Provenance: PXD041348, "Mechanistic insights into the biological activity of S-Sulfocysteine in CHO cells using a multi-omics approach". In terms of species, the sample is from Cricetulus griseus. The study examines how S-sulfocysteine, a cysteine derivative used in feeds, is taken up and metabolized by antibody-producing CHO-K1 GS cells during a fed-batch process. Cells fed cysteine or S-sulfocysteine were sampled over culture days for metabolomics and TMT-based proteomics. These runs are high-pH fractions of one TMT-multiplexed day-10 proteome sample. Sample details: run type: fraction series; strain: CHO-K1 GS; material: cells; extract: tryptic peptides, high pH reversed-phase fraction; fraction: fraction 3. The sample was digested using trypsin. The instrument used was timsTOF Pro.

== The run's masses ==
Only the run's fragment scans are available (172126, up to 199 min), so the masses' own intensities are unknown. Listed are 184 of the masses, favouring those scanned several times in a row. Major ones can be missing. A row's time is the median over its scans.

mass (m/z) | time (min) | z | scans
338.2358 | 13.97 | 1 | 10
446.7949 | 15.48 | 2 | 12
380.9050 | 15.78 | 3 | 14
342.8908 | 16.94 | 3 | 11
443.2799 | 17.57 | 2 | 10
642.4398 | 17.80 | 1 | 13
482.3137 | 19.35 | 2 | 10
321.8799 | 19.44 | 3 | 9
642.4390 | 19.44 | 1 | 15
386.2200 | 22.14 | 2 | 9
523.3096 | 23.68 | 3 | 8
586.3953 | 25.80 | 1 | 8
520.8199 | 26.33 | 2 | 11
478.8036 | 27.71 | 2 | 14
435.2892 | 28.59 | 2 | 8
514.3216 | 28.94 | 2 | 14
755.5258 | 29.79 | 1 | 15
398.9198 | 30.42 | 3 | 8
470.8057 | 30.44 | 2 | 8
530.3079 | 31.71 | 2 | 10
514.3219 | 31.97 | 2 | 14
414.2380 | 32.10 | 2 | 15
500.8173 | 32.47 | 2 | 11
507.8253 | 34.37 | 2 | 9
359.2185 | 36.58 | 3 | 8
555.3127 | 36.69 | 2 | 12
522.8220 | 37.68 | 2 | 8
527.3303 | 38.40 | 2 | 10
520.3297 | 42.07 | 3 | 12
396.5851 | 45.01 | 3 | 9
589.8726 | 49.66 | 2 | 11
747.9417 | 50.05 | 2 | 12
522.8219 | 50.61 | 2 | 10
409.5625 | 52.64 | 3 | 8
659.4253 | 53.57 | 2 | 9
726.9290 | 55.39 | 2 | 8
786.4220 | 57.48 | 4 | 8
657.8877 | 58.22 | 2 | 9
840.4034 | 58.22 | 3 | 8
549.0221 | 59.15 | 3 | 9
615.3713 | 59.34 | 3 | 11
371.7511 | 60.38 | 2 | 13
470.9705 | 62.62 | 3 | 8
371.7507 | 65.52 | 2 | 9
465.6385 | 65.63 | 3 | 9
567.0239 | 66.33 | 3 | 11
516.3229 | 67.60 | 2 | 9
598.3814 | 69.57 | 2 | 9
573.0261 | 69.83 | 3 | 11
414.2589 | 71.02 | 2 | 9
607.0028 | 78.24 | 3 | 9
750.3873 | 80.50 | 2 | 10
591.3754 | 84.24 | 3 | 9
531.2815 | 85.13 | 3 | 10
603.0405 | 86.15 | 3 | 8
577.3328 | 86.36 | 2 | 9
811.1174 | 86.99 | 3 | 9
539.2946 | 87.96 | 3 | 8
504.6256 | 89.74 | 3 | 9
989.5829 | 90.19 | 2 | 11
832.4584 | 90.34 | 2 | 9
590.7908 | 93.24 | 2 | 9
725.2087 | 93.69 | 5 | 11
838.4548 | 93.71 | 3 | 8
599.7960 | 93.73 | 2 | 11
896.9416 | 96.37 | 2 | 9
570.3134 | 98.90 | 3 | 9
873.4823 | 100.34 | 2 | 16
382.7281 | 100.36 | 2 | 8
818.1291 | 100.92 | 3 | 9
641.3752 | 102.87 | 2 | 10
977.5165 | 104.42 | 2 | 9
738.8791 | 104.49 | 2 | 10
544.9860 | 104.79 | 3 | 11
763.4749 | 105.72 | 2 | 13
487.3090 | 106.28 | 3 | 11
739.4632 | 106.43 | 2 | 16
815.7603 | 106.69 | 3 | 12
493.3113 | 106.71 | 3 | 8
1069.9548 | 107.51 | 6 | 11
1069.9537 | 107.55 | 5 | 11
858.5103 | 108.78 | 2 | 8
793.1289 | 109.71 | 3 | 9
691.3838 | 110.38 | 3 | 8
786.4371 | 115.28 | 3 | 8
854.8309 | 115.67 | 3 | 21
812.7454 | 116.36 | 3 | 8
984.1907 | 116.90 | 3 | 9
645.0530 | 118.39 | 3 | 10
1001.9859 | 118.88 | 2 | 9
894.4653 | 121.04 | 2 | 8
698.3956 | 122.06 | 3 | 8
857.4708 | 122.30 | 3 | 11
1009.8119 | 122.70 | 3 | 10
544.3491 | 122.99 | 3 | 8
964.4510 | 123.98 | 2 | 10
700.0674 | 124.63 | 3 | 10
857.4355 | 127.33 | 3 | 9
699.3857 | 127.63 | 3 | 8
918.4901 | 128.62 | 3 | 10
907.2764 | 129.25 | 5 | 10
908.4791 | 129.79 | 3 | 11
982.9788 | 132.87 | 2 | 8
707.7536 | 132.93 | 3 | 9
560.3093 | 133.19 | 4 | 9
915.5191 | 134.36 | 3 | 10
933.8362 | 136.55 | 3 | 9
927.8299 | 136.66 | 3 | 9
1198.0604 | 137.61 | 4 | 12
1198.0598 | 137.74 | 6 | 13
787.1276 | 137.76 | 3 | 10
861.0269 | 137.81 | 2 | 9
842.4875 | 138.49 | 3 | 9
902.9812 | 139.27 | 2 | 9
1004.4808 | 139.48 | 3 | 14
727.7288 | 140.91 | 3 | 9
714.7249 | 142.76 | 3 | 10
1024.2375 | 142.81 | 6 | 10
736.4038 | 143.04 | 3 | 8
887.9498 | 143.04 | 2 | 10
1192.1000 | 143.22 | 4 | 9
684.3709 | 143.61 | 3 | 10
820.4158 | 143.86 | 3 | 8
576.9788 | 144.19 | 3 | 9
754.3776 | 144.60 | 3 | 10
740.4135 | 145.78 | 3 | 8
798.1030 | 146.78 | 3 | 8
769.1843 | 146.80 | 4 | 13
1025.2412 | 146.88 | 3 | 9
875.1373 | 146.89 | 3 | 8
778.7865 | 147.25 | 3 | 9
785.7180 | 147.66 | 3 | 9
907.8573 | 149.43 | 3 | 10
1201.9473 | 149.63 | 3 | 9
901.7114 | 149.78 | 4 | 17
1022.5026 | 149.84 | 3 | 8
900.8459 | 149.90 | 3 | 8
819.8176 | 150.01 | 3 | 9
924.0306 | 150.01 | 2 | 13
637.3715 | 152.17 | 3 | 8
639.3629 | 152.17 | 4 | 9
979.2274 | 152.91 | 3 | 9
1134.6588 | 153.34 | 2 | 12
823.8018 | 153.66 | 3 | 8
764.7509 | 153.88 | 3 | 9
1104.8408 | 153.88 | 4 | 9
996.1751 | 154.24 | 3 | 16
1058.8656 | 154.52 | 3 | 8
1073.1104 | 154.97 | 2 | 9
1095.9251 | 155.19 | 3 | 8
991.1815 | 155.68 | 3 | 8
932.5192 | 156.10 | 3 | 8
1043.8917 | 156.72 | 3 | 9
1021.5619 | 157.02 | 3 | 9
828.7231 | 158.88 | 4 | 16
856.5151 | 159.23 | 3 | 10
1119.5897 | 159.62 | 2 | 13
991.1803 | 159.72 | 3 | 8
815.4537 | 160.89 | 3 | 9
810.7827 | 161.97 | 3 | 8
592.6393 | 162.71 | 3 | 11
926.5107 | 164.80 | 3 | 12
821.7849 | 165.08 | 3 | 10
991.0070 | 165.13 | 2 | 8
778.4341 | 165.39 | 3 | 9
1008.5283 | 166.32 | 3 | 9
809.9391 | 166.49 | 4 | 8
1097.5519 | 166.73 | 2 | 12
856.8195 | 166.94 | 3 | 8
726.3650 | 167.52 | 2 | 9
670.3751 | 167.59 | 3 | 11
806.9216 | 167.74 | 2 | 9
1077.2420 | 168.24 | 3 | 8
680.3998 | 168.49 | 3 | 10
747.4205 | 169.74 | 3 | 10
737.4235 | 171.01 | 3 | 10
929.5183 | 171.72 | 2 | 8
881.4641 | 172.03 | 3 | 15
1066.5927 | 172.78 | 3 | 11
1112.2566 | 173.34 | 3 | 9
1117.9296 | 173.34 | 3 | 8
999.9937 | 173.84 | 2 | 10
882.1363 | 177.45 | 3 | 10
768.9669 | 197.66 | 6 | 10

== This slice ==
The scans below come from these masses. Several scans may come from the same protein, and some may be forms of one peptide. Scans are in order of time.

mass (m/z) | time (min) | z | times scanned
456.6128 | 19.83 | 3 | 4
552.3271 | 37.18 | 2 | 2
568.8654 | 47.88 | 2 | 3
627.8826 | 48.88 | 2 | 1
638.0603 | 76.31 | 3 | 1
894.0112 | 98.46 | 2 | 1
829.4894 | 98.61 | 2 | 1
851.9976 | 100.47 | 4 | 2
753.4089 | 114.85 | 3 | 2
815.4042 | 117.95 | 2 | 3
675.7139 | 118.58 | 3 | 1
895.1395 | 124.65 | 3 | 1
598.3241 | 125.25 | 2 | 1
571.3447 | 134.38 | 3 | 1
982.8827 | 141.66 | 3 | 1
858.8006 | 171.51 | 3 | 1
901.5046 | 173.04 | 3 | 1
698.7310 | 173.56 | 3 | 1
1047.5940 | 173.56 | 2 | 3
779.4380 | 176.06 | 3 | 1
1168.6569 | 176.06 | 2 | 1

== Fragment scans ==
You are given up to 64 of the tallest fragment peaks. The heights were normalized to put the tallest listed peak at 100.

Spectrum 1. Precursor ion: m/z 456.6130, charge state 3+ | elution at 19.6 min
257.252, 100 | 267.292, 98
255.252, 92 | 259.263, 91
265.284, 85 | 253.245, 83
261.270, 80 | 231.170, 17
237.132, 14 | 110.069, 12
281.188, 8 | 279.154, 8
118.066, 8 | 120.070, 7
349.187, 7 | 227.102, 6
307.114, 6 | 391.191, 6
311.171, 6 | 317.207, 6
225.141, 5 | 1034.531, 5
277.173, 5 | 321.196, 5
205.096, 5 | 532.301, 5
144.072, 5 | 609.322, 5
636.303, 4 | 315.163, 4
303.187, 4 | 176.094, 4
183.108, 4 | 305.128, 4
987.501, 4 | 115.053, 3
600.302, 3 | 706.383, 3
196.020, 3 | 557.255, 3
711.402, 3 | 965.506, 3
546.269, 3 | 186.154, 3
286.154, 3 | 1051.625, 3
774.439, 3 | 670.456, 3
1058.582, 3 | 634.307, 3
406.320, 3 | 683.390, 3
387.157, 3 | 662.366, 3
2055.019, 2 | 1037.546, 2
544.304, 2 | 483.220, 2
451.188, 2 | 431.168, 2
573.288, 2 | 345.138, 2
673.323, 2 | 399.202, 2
Best candidate: none found

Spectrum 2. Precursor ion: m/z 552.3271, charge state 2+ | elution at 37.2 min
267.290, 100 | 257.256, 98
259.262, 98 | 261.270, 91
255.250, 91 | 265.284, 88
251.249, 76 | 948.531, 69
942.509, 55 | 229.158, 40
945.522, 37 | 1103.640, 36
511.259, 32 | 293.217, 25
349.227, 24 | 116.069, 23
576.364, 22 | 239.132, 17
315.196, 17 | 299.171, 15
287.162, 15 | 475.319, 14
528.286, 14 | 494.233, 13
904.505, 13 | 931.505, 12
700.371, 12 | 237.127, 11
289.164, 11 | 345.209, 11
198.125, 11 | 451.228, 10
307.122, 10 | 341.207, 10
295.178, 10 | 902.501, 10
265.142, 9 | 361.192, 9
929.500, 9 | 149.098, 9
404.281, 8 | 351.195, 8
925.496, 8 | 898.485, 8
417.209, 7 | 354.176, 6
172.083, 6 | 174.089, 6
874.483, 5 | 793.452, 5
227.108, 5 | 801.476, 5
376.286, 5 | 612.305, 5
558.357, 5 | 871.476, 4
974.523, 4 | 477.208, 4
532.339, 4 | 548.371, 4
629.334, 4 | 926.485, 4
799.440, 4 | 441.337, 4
Best candidate: (tmtpro)-VATPQQR
ID confidence: fairly high, 90%
Source protein: Farnesyl pyrophosphate synthase (Fdps, A0A9J7HAE3)
Assignments: a1 376.286, b1 404.281, b2 475.319, y4-NH3 511.259, y4 528.286, a3 548.371, b3-H2O 558.357, b3 576.364, y5-NH3 612.305, y5 629.334, y6 700.371, b5 801.476, prec 1103.640

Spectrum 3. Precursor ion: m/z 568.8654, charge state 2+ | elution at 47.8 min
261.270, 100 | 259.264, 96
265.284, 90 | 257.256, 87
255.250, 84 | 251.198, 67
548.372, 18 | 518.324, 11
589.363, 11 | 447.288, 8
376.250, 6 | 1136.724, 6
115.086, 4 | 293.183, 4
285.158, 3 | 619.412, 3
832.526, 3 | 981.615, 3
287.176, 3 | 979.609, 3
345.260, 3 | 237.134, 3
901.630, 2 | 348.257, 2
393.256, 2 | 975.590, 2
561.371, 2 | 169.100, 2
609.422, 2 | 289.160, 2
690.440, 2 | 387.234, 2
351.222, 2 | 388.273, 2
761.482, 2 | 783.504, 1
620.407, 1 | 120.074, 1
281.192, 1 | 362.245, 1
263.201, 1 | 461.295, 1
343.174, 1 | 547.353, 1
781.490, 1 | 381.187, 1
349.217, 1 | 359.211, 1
Best candidate: no reliable match

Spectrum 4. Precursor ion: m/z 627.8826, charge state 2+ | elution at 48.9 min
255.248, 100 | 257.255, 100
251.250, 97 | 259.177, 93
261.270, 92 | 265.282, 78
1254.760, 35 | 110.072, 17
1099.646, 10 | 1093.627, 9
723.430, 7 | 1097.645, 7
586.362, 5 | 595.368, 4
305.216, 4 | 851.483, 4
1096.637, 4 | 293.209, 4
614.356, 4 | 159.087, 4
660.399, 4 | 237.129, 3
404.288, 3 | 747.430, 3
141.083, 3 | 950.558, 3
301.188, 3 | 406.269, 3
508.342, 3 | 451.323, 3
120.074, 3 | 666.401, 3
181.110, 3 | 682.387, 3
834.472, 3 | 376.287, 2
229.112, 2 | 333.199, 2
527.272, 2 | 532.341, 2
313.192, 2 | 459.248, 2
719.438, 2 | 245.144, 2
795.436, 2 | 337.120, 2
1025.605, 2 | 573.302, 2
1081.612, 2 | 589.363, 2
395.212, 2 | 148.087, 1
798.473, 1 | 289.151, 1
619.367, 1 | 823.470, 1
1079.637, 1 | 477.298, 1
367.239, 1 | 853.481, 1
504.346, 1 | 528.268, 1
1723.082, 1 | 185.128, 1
Best candidate: (tmtpro)-VQGASGK(tmtpro)
ID confidence: fairly high, 90%
Source protein: RNA-binding protein 25 (I79_012288, G3HNF0)
Assignments: cleaved tag 305.216, a1 376.287, b1 404.288, y1 451.323, a2 504.346, y2 508.342, b2 532.341, b3 589.363, y3 595.368, prec-NH3++ 619.367, b4 660.399, y4 666.401, a5 719.438, y5 723.430, b5 747.430, y6-NH3 834.472, y6 851.483, prec 1254.760

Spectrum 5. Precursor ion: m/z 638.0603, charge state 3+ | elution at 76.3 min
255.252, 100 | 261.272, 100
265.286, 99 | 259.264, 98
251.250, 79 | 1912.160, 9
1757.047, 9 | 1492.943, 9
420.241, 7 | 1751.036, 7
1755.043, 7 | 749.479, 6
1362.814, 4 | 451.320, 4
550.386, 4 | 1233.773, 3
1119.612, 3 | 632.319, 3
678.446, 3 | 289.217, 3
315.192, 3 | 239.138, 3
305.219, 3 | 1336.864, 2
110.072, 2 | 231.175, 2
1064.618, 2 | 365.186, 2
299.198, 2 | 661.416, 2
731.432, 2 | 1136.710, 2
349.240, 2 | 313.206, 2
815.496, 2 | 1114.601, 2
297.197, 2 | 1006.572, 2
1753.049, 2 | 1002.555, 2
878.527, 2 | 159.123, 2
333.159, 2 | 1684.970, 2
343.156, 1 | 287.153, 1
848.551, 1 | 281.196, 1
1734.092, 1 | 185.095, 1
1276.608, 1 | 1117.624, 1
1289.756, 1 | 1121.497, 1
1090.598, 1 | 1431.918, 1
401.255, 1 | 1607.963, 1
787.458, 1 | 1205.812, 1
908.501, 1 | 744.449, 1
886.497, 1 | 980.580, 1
Best candidate: (tmtpro)-DPDK(tmtpro)VAQVK(tmtpro)
ID confidence: fairly high, 90%
Source protein: Farnesyl pyrophosphate synthase (Fdps, A0A9J7HAE3)
Assignments: b1 420.241, y1 451.320, y2 550.386, b3 632.319, y3-NH3 661.416, y3 678.446, b8++ 731.432, y4 749.479, y5 848.551, b4 1064.618, y8 1492.943, prec 1912.160

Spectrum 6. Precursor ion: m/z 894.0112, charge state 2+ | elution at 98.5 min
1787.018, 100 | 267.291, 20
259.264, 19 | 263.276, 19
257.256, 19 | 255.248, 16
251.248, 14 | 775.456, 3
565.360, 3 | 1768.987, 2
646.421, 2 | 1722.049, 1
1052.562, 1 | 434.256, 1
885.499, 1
Best candidate: (tmtpro)-EVLEYNAVGGK(tmtpro)
ID confidence: fairly high, 90%
Source protein: Farnesyl pyrophosphate synthase (Fdps, A0A9J7HAE3)
Assignments: b1 434.256, y3 565.360, b3 646.421, b4 775.456, prec-NH3++ 885.499, b6 1052.562, prec 1787.018

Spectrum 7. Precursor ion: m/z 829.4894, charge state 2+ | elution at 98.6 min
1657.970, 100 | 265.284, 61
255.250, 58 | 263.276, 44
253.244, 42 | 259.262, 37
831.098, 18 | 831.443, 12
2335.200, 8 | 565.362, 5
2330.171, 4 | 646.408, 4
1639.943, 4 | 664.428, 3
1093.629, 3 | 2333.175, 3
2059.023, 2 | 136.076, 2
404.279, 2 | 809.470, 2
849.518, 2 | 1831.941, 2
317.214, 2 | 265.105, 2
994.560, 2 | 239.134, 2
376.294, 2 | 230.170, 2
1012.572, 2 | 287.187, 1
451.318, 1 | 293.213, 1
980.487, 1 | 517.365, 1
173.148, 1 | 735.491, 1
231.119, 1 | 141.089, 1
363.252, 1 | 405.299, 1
Against scan 6, this peptide measures about 129.04 Da lighter. Shared peaks include that scan's y3. Shifted by that mass: that scan's b3 to 517.365 (b2 here), b4 to 646.408 (b3 here).
Best candidate: (tmtpro)-VLEYNAVGGK(tmtpro)
ID confidence: fairly high, 90%
Source protein: Farnesyl pyrophosphate synthase (Fdps, A0A9J7HAE3)
Assignments: imm(Y) 136.076, b1 404.279, y1 451.318, b2 517.365, y3 565.362, b3 646.408, y4 664.428, b4 809.470, y6 849.518, b6 994.560, y7 1012.572, b7 1093.629, prec 1657.970

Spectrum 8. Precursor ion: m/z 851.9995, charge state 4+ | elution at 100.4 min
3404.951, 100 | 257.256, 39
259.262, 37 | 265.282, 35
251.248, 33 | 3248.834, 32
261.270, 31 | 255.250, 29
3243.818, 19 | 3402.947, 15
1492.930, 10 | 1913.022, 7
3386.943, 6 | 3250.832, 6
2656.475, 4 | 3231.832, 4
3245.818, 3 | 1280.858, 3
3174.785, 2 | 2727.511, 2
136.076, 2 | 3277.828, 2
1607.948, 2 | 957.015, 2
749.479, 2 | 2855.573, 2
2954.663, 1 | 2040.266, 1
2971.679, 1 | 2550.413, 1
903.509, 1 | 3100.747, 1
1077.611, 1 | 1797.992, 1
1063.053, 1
Compared with scan 5, the neutral mass is about 1492.81 Da heavier. The peaks in common include that scan's y4 and y8. Moved by the same mass: that scan's b1 to 1913.022 (b11 here).
Best candidate: (tmtpro)-QILEDNYGQK(tmtpro)DPDK(tmtpro)VAQVK(tmtpro)
ID confidence: fairly high, 90%
Source protein: Farnesyl pyrophosphate synthase (Fdps, A0A9J7HAE3)
Assignments: imm(Y) 136.076, y4 749.479, b5 903.509, b11++ 957.015, b13++ 1063.053, y6 1280.858, y8 1492.930, y9 1607.948, b10 1797.992, b11 1913.022, y10 2040.266, b15 2656.475, b16 2727.511, b17 2855.573, b18 2954.663, prec 3404.951

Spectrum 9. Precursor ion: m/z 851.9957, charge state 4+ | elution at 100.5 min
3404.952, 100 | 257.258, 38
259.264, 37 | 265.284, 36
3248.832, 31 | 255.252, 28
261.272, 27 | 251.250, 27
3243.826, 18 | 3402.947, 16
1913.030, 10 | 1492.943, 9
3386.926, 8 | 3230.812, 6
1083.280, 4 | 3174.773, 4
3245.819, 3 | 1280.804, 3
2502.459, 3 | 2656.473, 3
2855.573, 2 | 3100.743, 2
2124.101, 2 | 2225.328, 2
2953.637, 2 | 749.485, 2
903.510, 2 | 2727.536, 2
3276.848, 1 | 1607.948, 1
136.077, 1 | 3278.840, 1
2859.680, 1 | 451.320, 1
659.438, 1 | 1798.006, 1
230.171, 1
The same precursor as scan 8 and at about the same time. Recurring here: scan 8's b10, b11, b15, b16, b17, y4, y8 and y9.
Best candidate: (tmtpro)-QILEDNYGQK(tmtpro)DPDK(tmtpro)VAQVK(tmtpro)
ID confidence: fairly high, 90%
Source protein: Farnesyl pyrophosphate synthase (Fdps, A0A9J7HAE3)
Assignments: imm(Y) 136.077, y1 451.320, b3 659.438, y4 749.485, b5 903.510, y8 1492.943, y9 1607.948, b10 1798.006, b11 1913.030, y12 2225.328, y14 2502.459, b15 2656.473, b16 2727.536, b17 2855.573, prec 3404.952

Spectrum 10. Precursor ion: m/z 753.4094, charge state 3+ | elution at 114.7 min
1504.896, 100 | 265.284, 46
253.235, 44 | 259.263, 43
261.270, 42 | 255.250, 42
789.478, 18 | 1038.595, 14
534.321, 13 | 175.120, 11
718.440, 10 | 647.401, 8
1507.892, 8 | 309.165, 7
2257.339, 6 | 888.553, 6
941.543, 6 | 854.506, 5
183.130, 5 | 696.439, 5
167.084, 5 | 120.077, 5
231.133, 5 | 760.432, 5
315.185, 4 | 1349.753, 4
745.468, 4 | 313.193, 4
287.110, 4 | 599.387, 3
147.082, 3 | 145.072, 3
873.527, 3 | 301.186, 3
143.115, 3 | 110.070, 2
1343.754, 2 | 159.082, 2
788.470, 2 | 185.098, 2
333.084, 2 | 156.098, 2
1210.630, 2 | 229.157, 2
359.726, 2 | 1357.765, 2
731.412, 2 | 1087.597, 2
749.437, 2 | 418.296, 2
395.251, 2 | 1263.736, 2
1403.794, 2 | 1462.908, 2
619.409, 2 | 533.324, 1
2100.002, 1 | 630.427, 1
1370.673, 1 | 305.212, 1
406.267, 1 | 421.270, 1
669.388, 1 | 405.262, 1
Best candidate: (tmtpro)-TQLAAVC(cam)GDPSTGPPLLTR
ID confidence: high, 99%
Source protein: 5-taurinomethyluridine-[tRNA] synthase subunit GTPB3, mitochondrial (Gtpbp3, A0A9J7J5W5)
Assignments: y1 175.120, cleaved tag 305.212, b1 406.267, b2 534.321, y5 599.387, a3 619.409, b3 647.401, y6 696.439, b4 718.440, b5 789.478, y8 854.506, b6 888.553, y9 941.543, y10 1038.595, b8-H2O 1087.597, y12 1210.630, y13 1370.673

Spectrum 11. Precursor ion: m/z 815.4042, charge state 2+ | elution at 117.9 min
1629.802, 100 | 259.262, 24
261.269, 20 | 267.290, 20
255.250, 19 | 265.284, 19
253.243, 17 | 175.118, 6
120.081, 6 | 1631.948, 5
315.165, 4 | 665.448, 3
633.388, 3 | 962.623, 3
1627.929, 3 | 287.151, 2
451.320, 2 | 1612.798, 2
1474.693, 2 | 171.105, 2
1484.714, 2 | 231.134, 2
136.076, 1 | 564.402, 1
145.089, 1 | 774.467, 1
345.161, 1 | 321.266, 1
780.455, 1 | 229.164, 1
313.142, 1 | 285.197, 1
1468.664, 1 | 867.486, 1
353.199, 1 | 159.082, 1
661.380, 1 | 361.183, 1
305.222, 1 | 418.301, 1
Best candidate: (tmtpro)-IENLC(cam)AMGFDR
ID confidence: fairly high, 90%
Source protein: Ubiquitin-conjugating enzyme E2 K (Ube2k, G3IBF7)
Assignments: imm(F) 120.081, y1 175.118, y5++ 313.142, b1 418.301, a3 633.388, b3 661.380, b4 774.467, prec 1629.802

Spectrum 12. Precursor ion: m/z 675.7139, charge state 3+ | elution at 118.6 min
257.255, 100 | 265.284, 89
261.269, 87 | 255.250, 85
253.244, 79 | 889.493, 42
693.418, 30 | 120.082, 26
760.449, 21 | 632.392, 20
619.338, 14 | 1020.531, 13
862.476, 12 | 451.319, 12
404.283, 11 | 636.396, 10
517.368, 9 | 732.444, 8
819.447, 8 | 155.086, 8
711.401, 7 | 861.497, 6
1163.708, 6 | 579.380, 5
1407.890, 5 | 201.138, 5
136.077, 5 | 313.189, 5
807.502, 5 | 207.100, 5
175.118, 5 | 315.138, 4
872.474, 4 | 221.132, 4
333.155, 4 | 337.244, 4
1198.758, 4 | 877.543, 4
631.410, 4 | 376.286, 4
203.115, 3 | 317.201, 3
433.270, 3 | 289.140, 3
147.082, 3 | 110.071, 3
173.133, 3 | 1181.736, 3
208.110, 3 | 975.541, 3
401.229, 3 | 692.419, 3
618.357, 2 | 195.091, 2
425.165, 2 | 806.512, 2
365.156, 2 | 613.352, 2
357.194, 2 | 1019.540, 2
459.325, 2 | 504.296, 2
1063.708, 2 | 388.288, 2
Best candidate: (tmtpro)-VIDQEMQAIGGQK(tmtpro)
ID confidence: high, 99%
Source protein: Probable proline--tRNA ligase, mitochondrial (Pars2, A0A9J7JG65)
Assignments: int(QAI) 313.189, a1 376.286, b1 404.283, y1 451.319, b2 517.368, y2 579.380, b3 632.392, y3 636.396, y4 693.418, b4 760.449, y5 806.512, a5 861.497, b5-NH3 872.474, y6 877.543, b5 889.493, b6 1020.531

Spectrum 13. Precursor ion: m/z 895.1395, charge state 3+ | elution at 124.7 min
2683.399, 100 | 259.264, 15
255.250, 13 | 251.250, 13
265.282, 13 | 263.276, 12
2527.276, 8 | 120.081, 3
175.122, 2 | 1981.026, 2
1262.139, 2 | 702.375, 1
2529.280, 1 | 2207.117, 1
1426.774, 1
Best candidate: (tmtpro)-LQAFGFC(cam)EYK(tmtpro)EPESTLR
ID confidence: low, 60%
Not ruled out: something unlisted [low, 40%]
Source protein: RNA-binding protein 25 (I79_012288, G3HNF0), if the peptide is right
Assignments: imm(F) 120.081, y1 175.122, y6 702.375, y9 1426.774, prec 2683.399

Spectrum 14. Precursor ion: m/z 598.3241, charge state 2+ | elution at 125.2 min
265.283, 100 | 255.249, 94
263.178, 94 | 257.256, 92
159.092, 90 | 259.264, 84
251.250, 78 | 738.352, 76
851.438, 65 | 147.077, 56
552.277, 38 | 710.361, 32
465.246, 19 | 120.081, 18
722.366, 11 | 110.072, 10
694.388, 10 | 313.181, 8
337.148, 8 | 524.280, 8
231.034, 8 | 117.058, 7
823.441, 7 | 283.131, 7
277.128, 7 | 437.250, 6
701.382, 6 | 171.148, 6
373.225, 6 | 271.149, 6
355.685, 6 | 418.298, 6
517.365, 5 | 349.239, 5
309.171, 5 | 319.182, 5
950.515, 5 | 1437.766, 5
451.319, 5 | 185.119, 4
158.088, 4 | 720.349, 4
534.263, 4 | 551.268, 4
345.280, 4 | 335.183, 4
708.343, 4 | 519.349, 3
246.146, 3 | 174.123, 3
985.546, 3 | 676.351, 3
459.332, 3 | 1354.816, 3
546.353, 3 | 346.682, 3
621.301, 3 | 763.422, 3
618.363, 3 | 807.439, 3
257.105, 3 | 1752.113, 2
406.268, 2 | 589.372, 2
Best candidate: (tmtpro)-C(cam)SWLVVQ
ID confidence: high, 98%
Source protein: Farnesyl pyrophosphate synthase (Fdps, A0A9J7HAE3)
Assignments: y1 147.077, imm(W) 159.092, y2 246.146, a1 437.250, b1 465.246, a2 524.280, b2-H2O 534.263, b2 552.277, a3 710.361, b3-H2O 720.349, b3 738.352, b4 851.438, b5 950.515

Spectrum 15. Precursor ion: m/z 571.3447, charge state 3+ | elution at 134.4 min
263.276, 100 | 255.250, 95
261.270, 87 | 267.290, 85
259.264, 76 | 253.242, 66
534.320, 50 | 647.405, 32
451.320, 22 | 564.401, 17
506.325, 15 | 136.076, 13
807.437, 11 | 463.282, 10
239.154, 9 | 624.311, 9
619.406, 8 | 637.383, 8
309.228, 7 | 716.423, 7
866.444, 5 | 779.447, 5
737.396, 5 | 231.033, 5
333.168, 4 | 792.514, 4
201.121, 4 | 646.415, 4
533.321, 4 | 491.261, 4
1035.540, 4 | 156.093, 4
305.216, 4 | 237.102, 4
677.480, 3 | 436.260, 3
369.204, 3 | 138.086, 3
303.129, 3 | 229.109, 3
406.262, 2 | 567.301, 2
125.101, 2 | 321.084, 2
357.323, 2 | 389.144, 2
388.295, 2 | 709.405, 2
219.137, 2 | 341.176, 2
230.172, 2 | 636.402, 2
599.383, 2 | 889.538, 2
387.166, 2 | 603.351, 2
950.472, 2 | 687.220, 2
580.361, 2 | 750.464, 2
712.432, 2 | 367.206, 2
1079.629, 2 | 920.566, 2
Best candidate: (tmtpro)-TGAIC(cam)LDILK(tmtpro)
ID confidence: high, 99%
Source protein: Ubiquitin-conjugating enzyme E2 K (Ube2k, G3IBF7)
Assignments: cleaved tag 305.216, b1 406.262, y9+++ 436.260, y1 451.320, b2 463.282, a3 506.325, y6++ 533.321, b3 534.320, y2 564.401, a4 619.406, b4 647.405, y3 677.480, y4 792.514, b5 807.437, b7 1035.540

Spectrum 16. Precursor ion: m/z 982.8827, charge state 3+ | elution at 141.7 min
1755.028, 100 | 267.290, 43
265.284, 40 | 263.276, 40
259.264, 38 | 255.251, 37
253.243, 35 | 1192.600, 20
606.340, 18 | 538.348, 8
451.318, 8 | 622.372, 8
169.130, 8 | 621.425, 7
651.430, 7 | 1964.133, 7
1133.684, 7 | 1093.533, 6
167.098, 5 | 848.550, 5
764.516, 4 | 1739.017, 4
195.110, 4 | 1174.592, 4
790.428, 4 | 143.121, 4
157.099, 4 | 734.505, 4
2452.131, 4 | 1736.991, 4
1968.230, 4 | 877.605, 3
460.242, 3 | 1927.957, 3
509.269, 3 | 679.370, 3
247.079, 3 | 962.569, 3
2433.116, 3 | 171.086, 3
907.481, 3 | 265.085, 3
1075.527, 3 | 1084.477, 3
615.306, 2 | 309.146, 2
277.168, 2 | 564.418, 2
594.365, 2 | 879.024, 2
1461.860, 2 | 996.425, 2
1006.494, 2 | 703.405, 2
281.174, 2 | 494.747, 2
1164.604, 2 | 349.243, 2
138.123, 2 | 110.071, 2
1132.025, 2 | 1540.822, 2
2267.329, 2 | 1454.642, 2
Best candidate: (tmtpro)-TAEPSESSVPPVTNIGIDNLGLK(tmtpro)
ID confidence: high, 99%
Source protein: Solute carrier family 35 member F2 (H671_4g11466, A0A061I936)
Assignments: y1 451.318, int(PPVTN) 509.269, b3 606.340, y3 621.425, y4 734.505, b5 790.428, y5 848.550, b7 1006.494, b8-H2O 1075.527, b8 1093.533, y8 1133.684, a9 1164.604, b9-H2O 1174.592, b9 1192.600, y11 1461.860, y14 1755.028

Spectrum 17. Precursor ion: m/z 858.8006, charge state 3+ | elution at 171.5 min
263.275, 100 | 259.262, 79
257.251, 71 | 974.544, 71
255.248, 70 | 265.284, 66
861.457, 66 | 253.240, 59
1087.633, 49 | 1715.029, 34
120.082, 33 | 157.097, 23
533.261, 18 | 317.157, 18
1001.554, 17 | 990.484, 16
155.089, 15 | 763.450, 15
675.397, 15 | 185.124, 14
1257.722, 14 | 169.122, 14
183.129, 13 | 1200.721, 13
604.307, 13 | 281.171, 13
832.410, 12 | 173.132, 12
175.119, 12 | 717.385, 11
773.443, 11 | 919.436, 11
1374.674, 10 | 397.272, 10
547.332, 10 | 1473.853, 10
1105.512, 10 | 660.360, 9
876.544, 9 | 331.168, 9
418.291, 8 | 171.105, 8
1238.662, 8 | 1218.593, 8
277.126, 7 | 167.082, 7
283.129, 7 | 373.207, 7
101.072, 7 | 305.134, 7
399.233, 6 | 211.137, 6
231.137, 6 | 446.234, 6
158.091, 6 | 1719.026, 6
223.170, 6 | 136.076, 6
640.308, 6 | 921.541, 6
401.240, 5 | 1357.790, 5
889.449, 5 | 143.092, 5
Best candidate: (tmtpro)-LEQADIILGVLDASDLASPSSR
ID confidence: high, 99%
Source protein: 5-taurinomethyluridine-[tRNA] synthase subunit GTPB3, mitochondrial (Gtpbp3, A0A9J7J5W5)
Assignments: imm(Q) 101.072, y1-NH3 158.091, y1 175.119, y3-H2O 331.168, b1 418.291, y4 446.234, y5 533.261, b2 547.332, y6 604.307, b3 675.397, y7 717.385, y8 832.410, b5 861.457, y9 919.436, b6 974.544, y10 990.484, b7 1087.633, y11 1105.512, b8 1200.721, y12 1218.593, b9 1257.722, y14 1374.674

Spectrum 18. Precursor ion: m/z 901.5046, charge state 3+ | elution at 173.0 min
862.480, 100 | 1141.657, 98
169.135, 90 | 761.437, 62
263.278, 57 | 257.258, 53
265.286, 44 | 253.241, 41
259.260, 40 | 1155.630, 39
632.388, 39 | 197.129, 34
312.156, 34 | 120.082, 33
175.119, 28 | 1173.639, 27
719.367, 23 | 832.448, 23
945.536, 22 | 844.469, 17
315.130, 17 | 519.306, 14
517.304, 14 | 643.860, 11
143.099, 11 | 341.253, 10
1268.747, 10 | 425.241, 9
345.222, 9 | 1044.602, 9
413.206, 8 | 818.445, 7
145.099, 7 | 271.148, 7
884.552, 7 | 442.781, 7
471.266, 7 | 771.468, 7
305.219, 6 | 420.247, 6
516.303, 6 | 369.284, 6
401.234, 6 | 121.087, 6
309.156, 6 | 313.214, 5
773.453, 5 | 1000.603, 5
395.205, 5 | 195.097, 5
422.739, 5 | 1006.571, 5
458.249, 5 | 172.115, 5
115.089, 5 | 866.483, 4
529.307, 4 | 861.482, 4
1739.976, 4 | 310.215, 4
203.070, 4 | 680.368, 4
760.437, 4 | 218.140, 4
Best candidate: (tmtpro)-DVLETPVDLAGFPVLLSDTAGLR
ID confidence: high, 99%
Source protein: 5-taurinomethyluridine-[tRNA] synthase subunit GTPB3, mitochondrial (Gtpbp3, A0A9J7J5W5)
Assignments: imm(F) 120.082, imm(F) iso1 121.087, int(PV-CO) 169.135, y1 175.119, int(PV) 197.129, int(PVD) 312.156, y3 345.222, b1 420.247, int(PVDL) 425.241, y5 517.304, b2 519.306, b3 632.388, y7 719.367, b4 761.437, y8 832.448, b5-H2O 844.469, b5 862.480, y9 945.536, y10 1044.602, y11 1141.657, b8-H2O 1155.630, b8 1173.639, b14-H2O 1739.976

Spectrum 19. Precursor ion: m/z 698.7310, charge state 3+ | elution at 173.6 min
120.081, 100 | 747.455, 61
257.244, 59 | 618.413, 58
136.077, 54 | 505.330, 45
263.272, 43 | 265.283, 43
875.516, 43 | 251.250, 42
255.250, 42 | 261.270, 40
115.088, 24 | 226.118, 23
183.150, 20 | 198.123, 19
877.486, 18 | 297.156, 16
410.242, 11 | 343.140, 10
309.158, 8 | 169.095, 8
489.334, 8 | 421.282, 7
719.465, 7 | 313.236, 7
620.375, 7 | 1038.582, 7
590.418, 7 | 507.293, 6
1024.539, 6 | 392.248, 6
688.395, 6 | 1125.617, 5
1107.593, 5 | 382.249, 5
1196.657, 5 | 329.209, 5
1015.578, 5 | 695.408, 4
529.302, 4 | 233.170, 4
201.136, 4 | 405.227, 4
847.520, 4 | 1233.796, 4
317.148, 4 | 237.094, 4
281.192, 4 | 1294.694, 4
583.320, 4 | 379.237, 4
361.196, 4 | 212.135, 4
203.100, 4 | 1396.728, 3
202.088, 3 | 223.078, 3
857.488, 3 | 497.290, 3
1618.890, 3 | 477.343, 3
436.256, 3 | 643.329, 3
Best candidate: (tmtpro)-SLIEQYSAPLPQAIFL
ID confidence: high, 99%
Source protein: Farnesyl pyrophosphate synthase (Fdps, A0A9J7HAE3)
Assignments: imm(F) 120.081, imm(Y) 136.077, int(PQ-CO) 198.123, int(PQ) 226.118, int(PQA) 297.156, int(APLP) 379.237, b1 392.248, int(LPQA) 410.242, int(PLPQ) 436.256, a2 477.343, b2 505.330, int(PLPQA) 507.293, a3 590.418, b3 618.413, int(PLPQAI) 620.375, y6 688.395, a4 719.465, b4 747.455, a5 847.520, b5 875.516, b6 1038.582, b7-H2O 1107.593, b7 1125.617, b8 1196.657

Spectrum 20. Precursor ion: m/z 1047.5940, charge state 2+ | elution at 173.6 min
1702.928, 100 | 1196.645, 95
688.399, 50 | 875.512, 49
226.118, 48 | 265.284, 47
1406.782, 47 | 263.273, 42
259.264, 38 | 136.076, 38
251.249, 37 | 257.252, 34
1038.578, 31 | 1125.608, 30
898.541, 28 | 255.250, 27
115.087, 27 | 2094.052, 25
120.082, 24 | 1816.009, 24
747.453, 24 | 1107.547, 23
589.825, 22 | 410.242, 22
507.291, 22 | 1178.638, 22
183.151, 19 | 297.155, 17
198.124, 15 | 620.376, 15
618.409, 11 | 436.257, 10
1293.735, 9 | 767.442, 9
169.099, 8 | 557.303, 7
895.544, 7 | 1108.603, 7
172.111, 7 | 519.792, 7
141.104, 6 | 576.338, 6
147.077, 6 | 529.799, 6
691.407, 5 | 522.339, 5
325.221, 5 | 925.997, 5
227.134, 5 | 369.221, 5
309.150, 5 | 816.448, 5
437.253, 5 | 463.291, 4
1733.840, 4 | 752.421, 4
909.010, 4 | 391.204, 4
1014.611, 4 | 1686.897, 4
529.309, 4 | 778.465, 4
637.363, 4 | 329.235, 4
Same neutral mass as scan 19, in a different charge state and at about the same time. The peaks in common include scan 19's b3, b4, b5, b6, b7, b8 and y6.
Best candidate: (tmtpro)-SLIEQYSAPLPQAIFL
ID confidence: fairly high, 95%
Source protein: Farnesyl pyrophosphate synthase (Fdps, A0A9J7HAE3)
Assignments: imm(F) 120.082, imm(Y) 136.076, int(PQ-CO) 198.124, int(PQ) 226.118, int(PQA) 297.155, int(LPQA) 410.242, int(PLPQ) 436.257, y4 463.291, int(PLPQA) 507.291, int(PQAIF) 557.303, b3 618.409, int(PLPQAI) 620.376, y6 688.399, b4 747.453, b5 875.512, y8 898.541, b6 1038.578, b7 1125.608, b8-H2O 1178.638, b8 1196.645, b10 1406.782, b13 1702.928, b14 1816.009

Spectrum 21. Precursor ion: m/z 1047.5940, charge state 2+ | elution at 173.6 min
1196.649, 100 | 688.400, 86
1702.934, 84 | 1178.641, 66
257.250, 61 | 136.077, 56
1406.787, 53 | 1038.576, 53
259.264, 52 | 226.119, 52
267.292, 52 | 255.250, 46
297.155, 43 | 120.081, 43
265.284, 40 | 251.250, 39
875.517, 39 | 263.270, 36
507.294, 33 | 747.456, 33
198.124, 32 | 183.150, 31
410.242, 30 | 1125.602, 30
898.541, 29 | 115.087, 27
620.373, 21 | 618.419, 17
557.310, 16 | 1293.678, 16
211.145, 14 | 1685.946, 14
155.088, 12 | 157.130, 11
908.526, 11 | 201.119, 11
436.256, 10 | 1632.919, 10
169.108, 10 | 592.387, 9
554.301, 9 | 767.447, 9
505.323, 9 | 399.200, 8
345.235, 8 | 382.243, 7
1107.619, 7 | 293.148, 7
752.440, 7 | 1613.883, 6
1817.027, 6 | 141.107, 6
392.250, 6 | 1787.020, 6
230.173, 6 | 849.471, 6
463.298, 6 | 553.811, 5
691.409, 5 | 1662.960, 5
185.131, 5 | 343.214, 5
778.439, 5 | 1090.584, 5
Same precursor as scan 20 and at about the same time. Recurring here: that scan's b6, b7, b8, b10, b13, y4, y6 and y8.
Best candidate: (tmtpro)-SLIEQYSAPLPQAIFL
ID confidence: high, 99%
Source protein: Farnesyl pyrophosphate synthase (Fdps, A0A9J7HAE3)
Assignments: imm(F) 120.081, imm(Y) 136.077, int(PL-CO) 183.150, int(PQ-CO) 198.124, int(PL) 211.145, int(PQ) 226.119, int(PQA) 297.155, b1 392.250, int(LPQA) 410.242, int(PLPQ) 436.256, y4 463.298, b2 505.323, int(PLPQA) 507.294, int(PQAIF) 557.310, b3 618.419, int(PLPQAI) 620.373, y6 688.400, b4 747.456, b5 875.517, y8 898.541, b6 1038.576, b7-H2O 1107.619, b7 1125.602, b8-H2O 1178.641, b8 1196.649, b9 1293.678, b10 1406.787, b12-H2O 1613.883, y15-NH3 1685.946, b13 1702.934

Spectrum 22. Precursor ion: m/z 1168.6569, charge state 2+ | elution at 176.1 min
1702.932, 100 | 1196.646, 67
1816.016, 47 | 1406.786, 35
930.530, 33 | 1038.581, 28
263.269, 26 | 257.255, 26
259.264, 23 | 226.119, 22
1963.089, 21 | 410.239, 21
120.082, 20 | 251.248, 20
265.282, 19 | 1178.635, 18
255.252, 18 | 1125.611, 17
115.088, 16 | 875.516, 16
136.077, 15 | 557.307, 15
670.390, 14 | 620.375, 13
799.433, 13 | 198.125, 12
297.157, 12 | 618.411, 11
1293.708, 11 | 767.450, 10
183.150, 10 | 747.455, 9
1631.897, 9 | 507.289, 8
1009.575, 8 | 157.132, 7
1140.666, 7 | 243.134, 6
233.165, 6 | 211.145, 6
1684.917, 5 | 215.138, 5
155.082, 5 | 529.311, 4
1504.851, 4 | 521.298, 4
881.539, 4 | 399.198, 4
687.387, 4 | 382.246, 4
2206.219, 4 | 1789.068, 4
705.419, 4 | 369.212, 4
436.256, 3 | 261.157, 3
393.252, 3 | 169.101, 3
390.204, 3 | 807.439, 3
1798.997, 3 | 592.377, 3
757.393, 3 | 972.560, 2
Against scan 20, the neutral mass is about 242.13 Da heavier. The peaks in common include scan 20's b4, b5, b6, b7, b8, b10, b13 and b14. Shifted by that mass: scan 20's y4 to 705.419 (y6 here), y6 to 930.530 (y8 here), y8 to 1140.666 (y10 here).
Best candidate: (tmtpro)-SLIEQYSAPLPQAIFLEL
ID confidence: high, 99%
Source protein: Farnesyl pyrophosphate synthase (Fdps, A0A9J7HAE3)
Assignments: imm(F) 120.082, imm(Y) 136.077, int(PL-CO) 183.150, int(PQ-CO) 198.125, int(PL) 211.145, int(PQ) 226.119, y2-H2O 243.134, int(PQA) 297.157, int(SAPL) 369.212, int(FLE) 390.204, int(LPQA) 410.239, int(PLPQ) 436.256, int(PLPQA) 507.289, y4 521.298, int(PQAIF) 557.307, b3 618.411, int(PLPQAI) 620.375, int(PQAIFL) 670.390, y6 705.419, b4 747.455, b5 875.516, y8 930.530, b6 1038.581, b7 1125.611, y10 1140.666, b8-H2O 1178.635, b8 1196.646, b9 1293.708, b10 1406.786, b12 1631.897, b13-H2O 1684.917, b13 1702.932, b14-NH3 1798.997, b14 1816.016, b15 1963.089

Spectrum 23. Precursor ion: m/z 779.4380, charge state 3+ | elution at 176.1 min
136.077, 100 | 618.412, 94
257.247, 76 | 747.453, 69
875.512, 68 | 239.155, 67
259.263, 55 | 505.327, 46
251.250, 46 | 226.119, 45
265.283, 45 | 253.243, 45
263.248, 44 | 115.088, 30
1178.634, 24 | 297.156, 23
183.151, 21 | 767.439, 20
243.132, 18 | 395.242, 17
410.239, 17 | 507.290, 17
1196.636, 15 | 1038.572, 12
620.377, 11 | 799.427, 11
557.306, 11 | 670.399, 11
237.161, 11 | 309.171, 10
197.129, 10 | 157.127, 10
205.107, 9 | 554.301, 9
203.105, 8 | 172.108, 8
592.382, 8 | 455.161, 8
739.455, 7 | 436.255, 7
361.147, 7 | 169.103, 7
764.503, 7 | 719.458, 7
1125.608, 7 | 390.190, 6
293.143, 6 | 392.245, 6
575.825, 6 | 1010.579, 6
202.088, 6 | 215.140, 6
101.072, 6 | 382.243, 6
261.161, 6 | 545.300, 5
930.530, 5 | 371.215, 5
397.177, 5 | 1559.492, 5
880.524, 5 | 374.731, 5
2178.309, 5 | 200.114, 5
Same neutral mass as scan 22, at another charge and at about the same time. The peaks in common include scan 22's b3, b4, b5, b6, b7, b8 and y8.
Best candidate: (tmtpro)-SLIEQYSAPLPQAIFLEL
ID confidence: high, 99%
Source protein: Farnesyl pyrophosphate synthase (Fdps, A0A9J7HAE3)
Assignments: imm(Q) 101.072, imm(Y) 136.077, y2-H2O 243.132, int(PQA) 297.156, b1 392.245, int(LPQA) 410.239, int(PLPQ) 436.255, b2 505.327, int(PLPQA) 507.290, int(PQAIF) 557.306, b3 618.412, int(PLPQAI) 620.377, a4 719.458, b4 747.453, b5 875.512, y8 930.530, a6 1010.579, b6 1038.572, b7 1125.608, b8-H2O 1178.634, b8 1196.636

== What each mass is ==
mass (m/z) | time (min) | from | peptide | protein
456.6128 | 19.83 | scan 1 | unknown | -
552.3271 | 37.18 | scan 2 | (tmtpro)-VATPQQR | Fdps
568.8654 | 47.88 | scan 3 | unknown | -
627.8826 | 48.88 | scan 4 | (tmtpro)-VQGASGK(tmtpro) | RNA-binding protein 25 (G3HNF0)
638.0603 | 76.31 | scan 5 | (tmtpro)-DPDK(tmtpro)VAQVK(tmtpro) | Fdps
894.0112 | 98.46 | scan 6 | (tmtpro)-EVLEYNAVGGK(tmtpro) | Fdps
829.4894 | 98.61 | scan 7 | (tmtpro)-VLEYNAVGGK(tmtpro) | Fdps
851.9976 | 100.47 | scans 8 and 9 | (tmtpro)-QILEDNYGQK(tmtpro)DPDK(tmtpro)VAQVK(tmtpro) | Fdps
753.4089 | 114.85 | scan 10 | (tmtpro)-TQLAAVC(cam)GDPSTGPPLLTR | Gtpbp3
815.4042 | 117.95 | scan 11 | (tmtpro)-IENLC(cam)AMGFDR | Ube2k
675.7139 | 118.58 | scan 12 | (tmtpro)-VIDQEMQAIGGQK(tmtpro) | Pars2
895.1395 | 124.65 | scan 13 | (tmtpro)-LQAFGFC(cam)EYK(tmtpro)EPESTLR (uncertain) | RNA-binding protein 25 (G3HNF0), if the peptide is right
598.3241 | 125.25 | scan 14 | (tmtpro)-C(cam)SWLVVQ | Fdps
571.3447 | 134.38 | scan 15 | (tmtpro)-TGAIC(cam)LDILK(tmtpro) | Ube2k
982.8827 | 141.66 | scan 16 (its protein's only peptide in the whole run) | (tmtpro)-TAEPSESSVPPVTNIGIDNLGLK(tmtpro) | Solute carrier family 35 member F2 (A0A061I936) (rests on one peptide)
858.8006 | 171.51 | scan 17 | (tmtpro)-LEQADIILGVLDASDLASPSSR | Gtpbp3
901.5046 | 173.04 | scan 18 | (tmtpro)-DVLETPVDLAGFPVLLSDTAGLR | Gtpbp3
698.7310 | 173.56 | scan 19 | (tmtpro)-SLIEQYSAPLPQAIFL | Fdps
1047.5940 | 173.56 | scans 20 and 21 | (tmtpro)-SLIEQYSAPLPQAIFL | Fdps
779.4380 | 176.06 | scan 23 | (tmtpro)-SLIEQYSAPLPQAIFLEL | Fdps
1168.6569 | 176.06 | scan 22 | (tmtpro)-SLIEQYSAPLPQAIFLEL | Fdps

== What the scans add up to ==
- Scans 2, 5, 6, 7, 8, 9, 14, 19, 20, 21, 22 and 23: 8 peptides of Farnesyl pyrophosphate synthase (Fdps, A0A9J7HAE3). These scans cover residues 114-124, 334-340, 344-369 and 394-411 of its 420 residues.
- Scans 10, 17 and 18: 3 peptides of 5-taurinomethyluridine-[tRNA] synthase subunit GTPB3, mitochondrial (Gtpbp3, A0A9J7J5W5). These scans cover residues 356-378, 396-417 and 485-503 of its 564 residues.
- Scans 11 and 15: 2 peptides of Ubiquitin-conjugating enzyme E2 K (Ube2k, G3IBF7). These scans cover residues 88-97 and 166-176 of its 200 residues.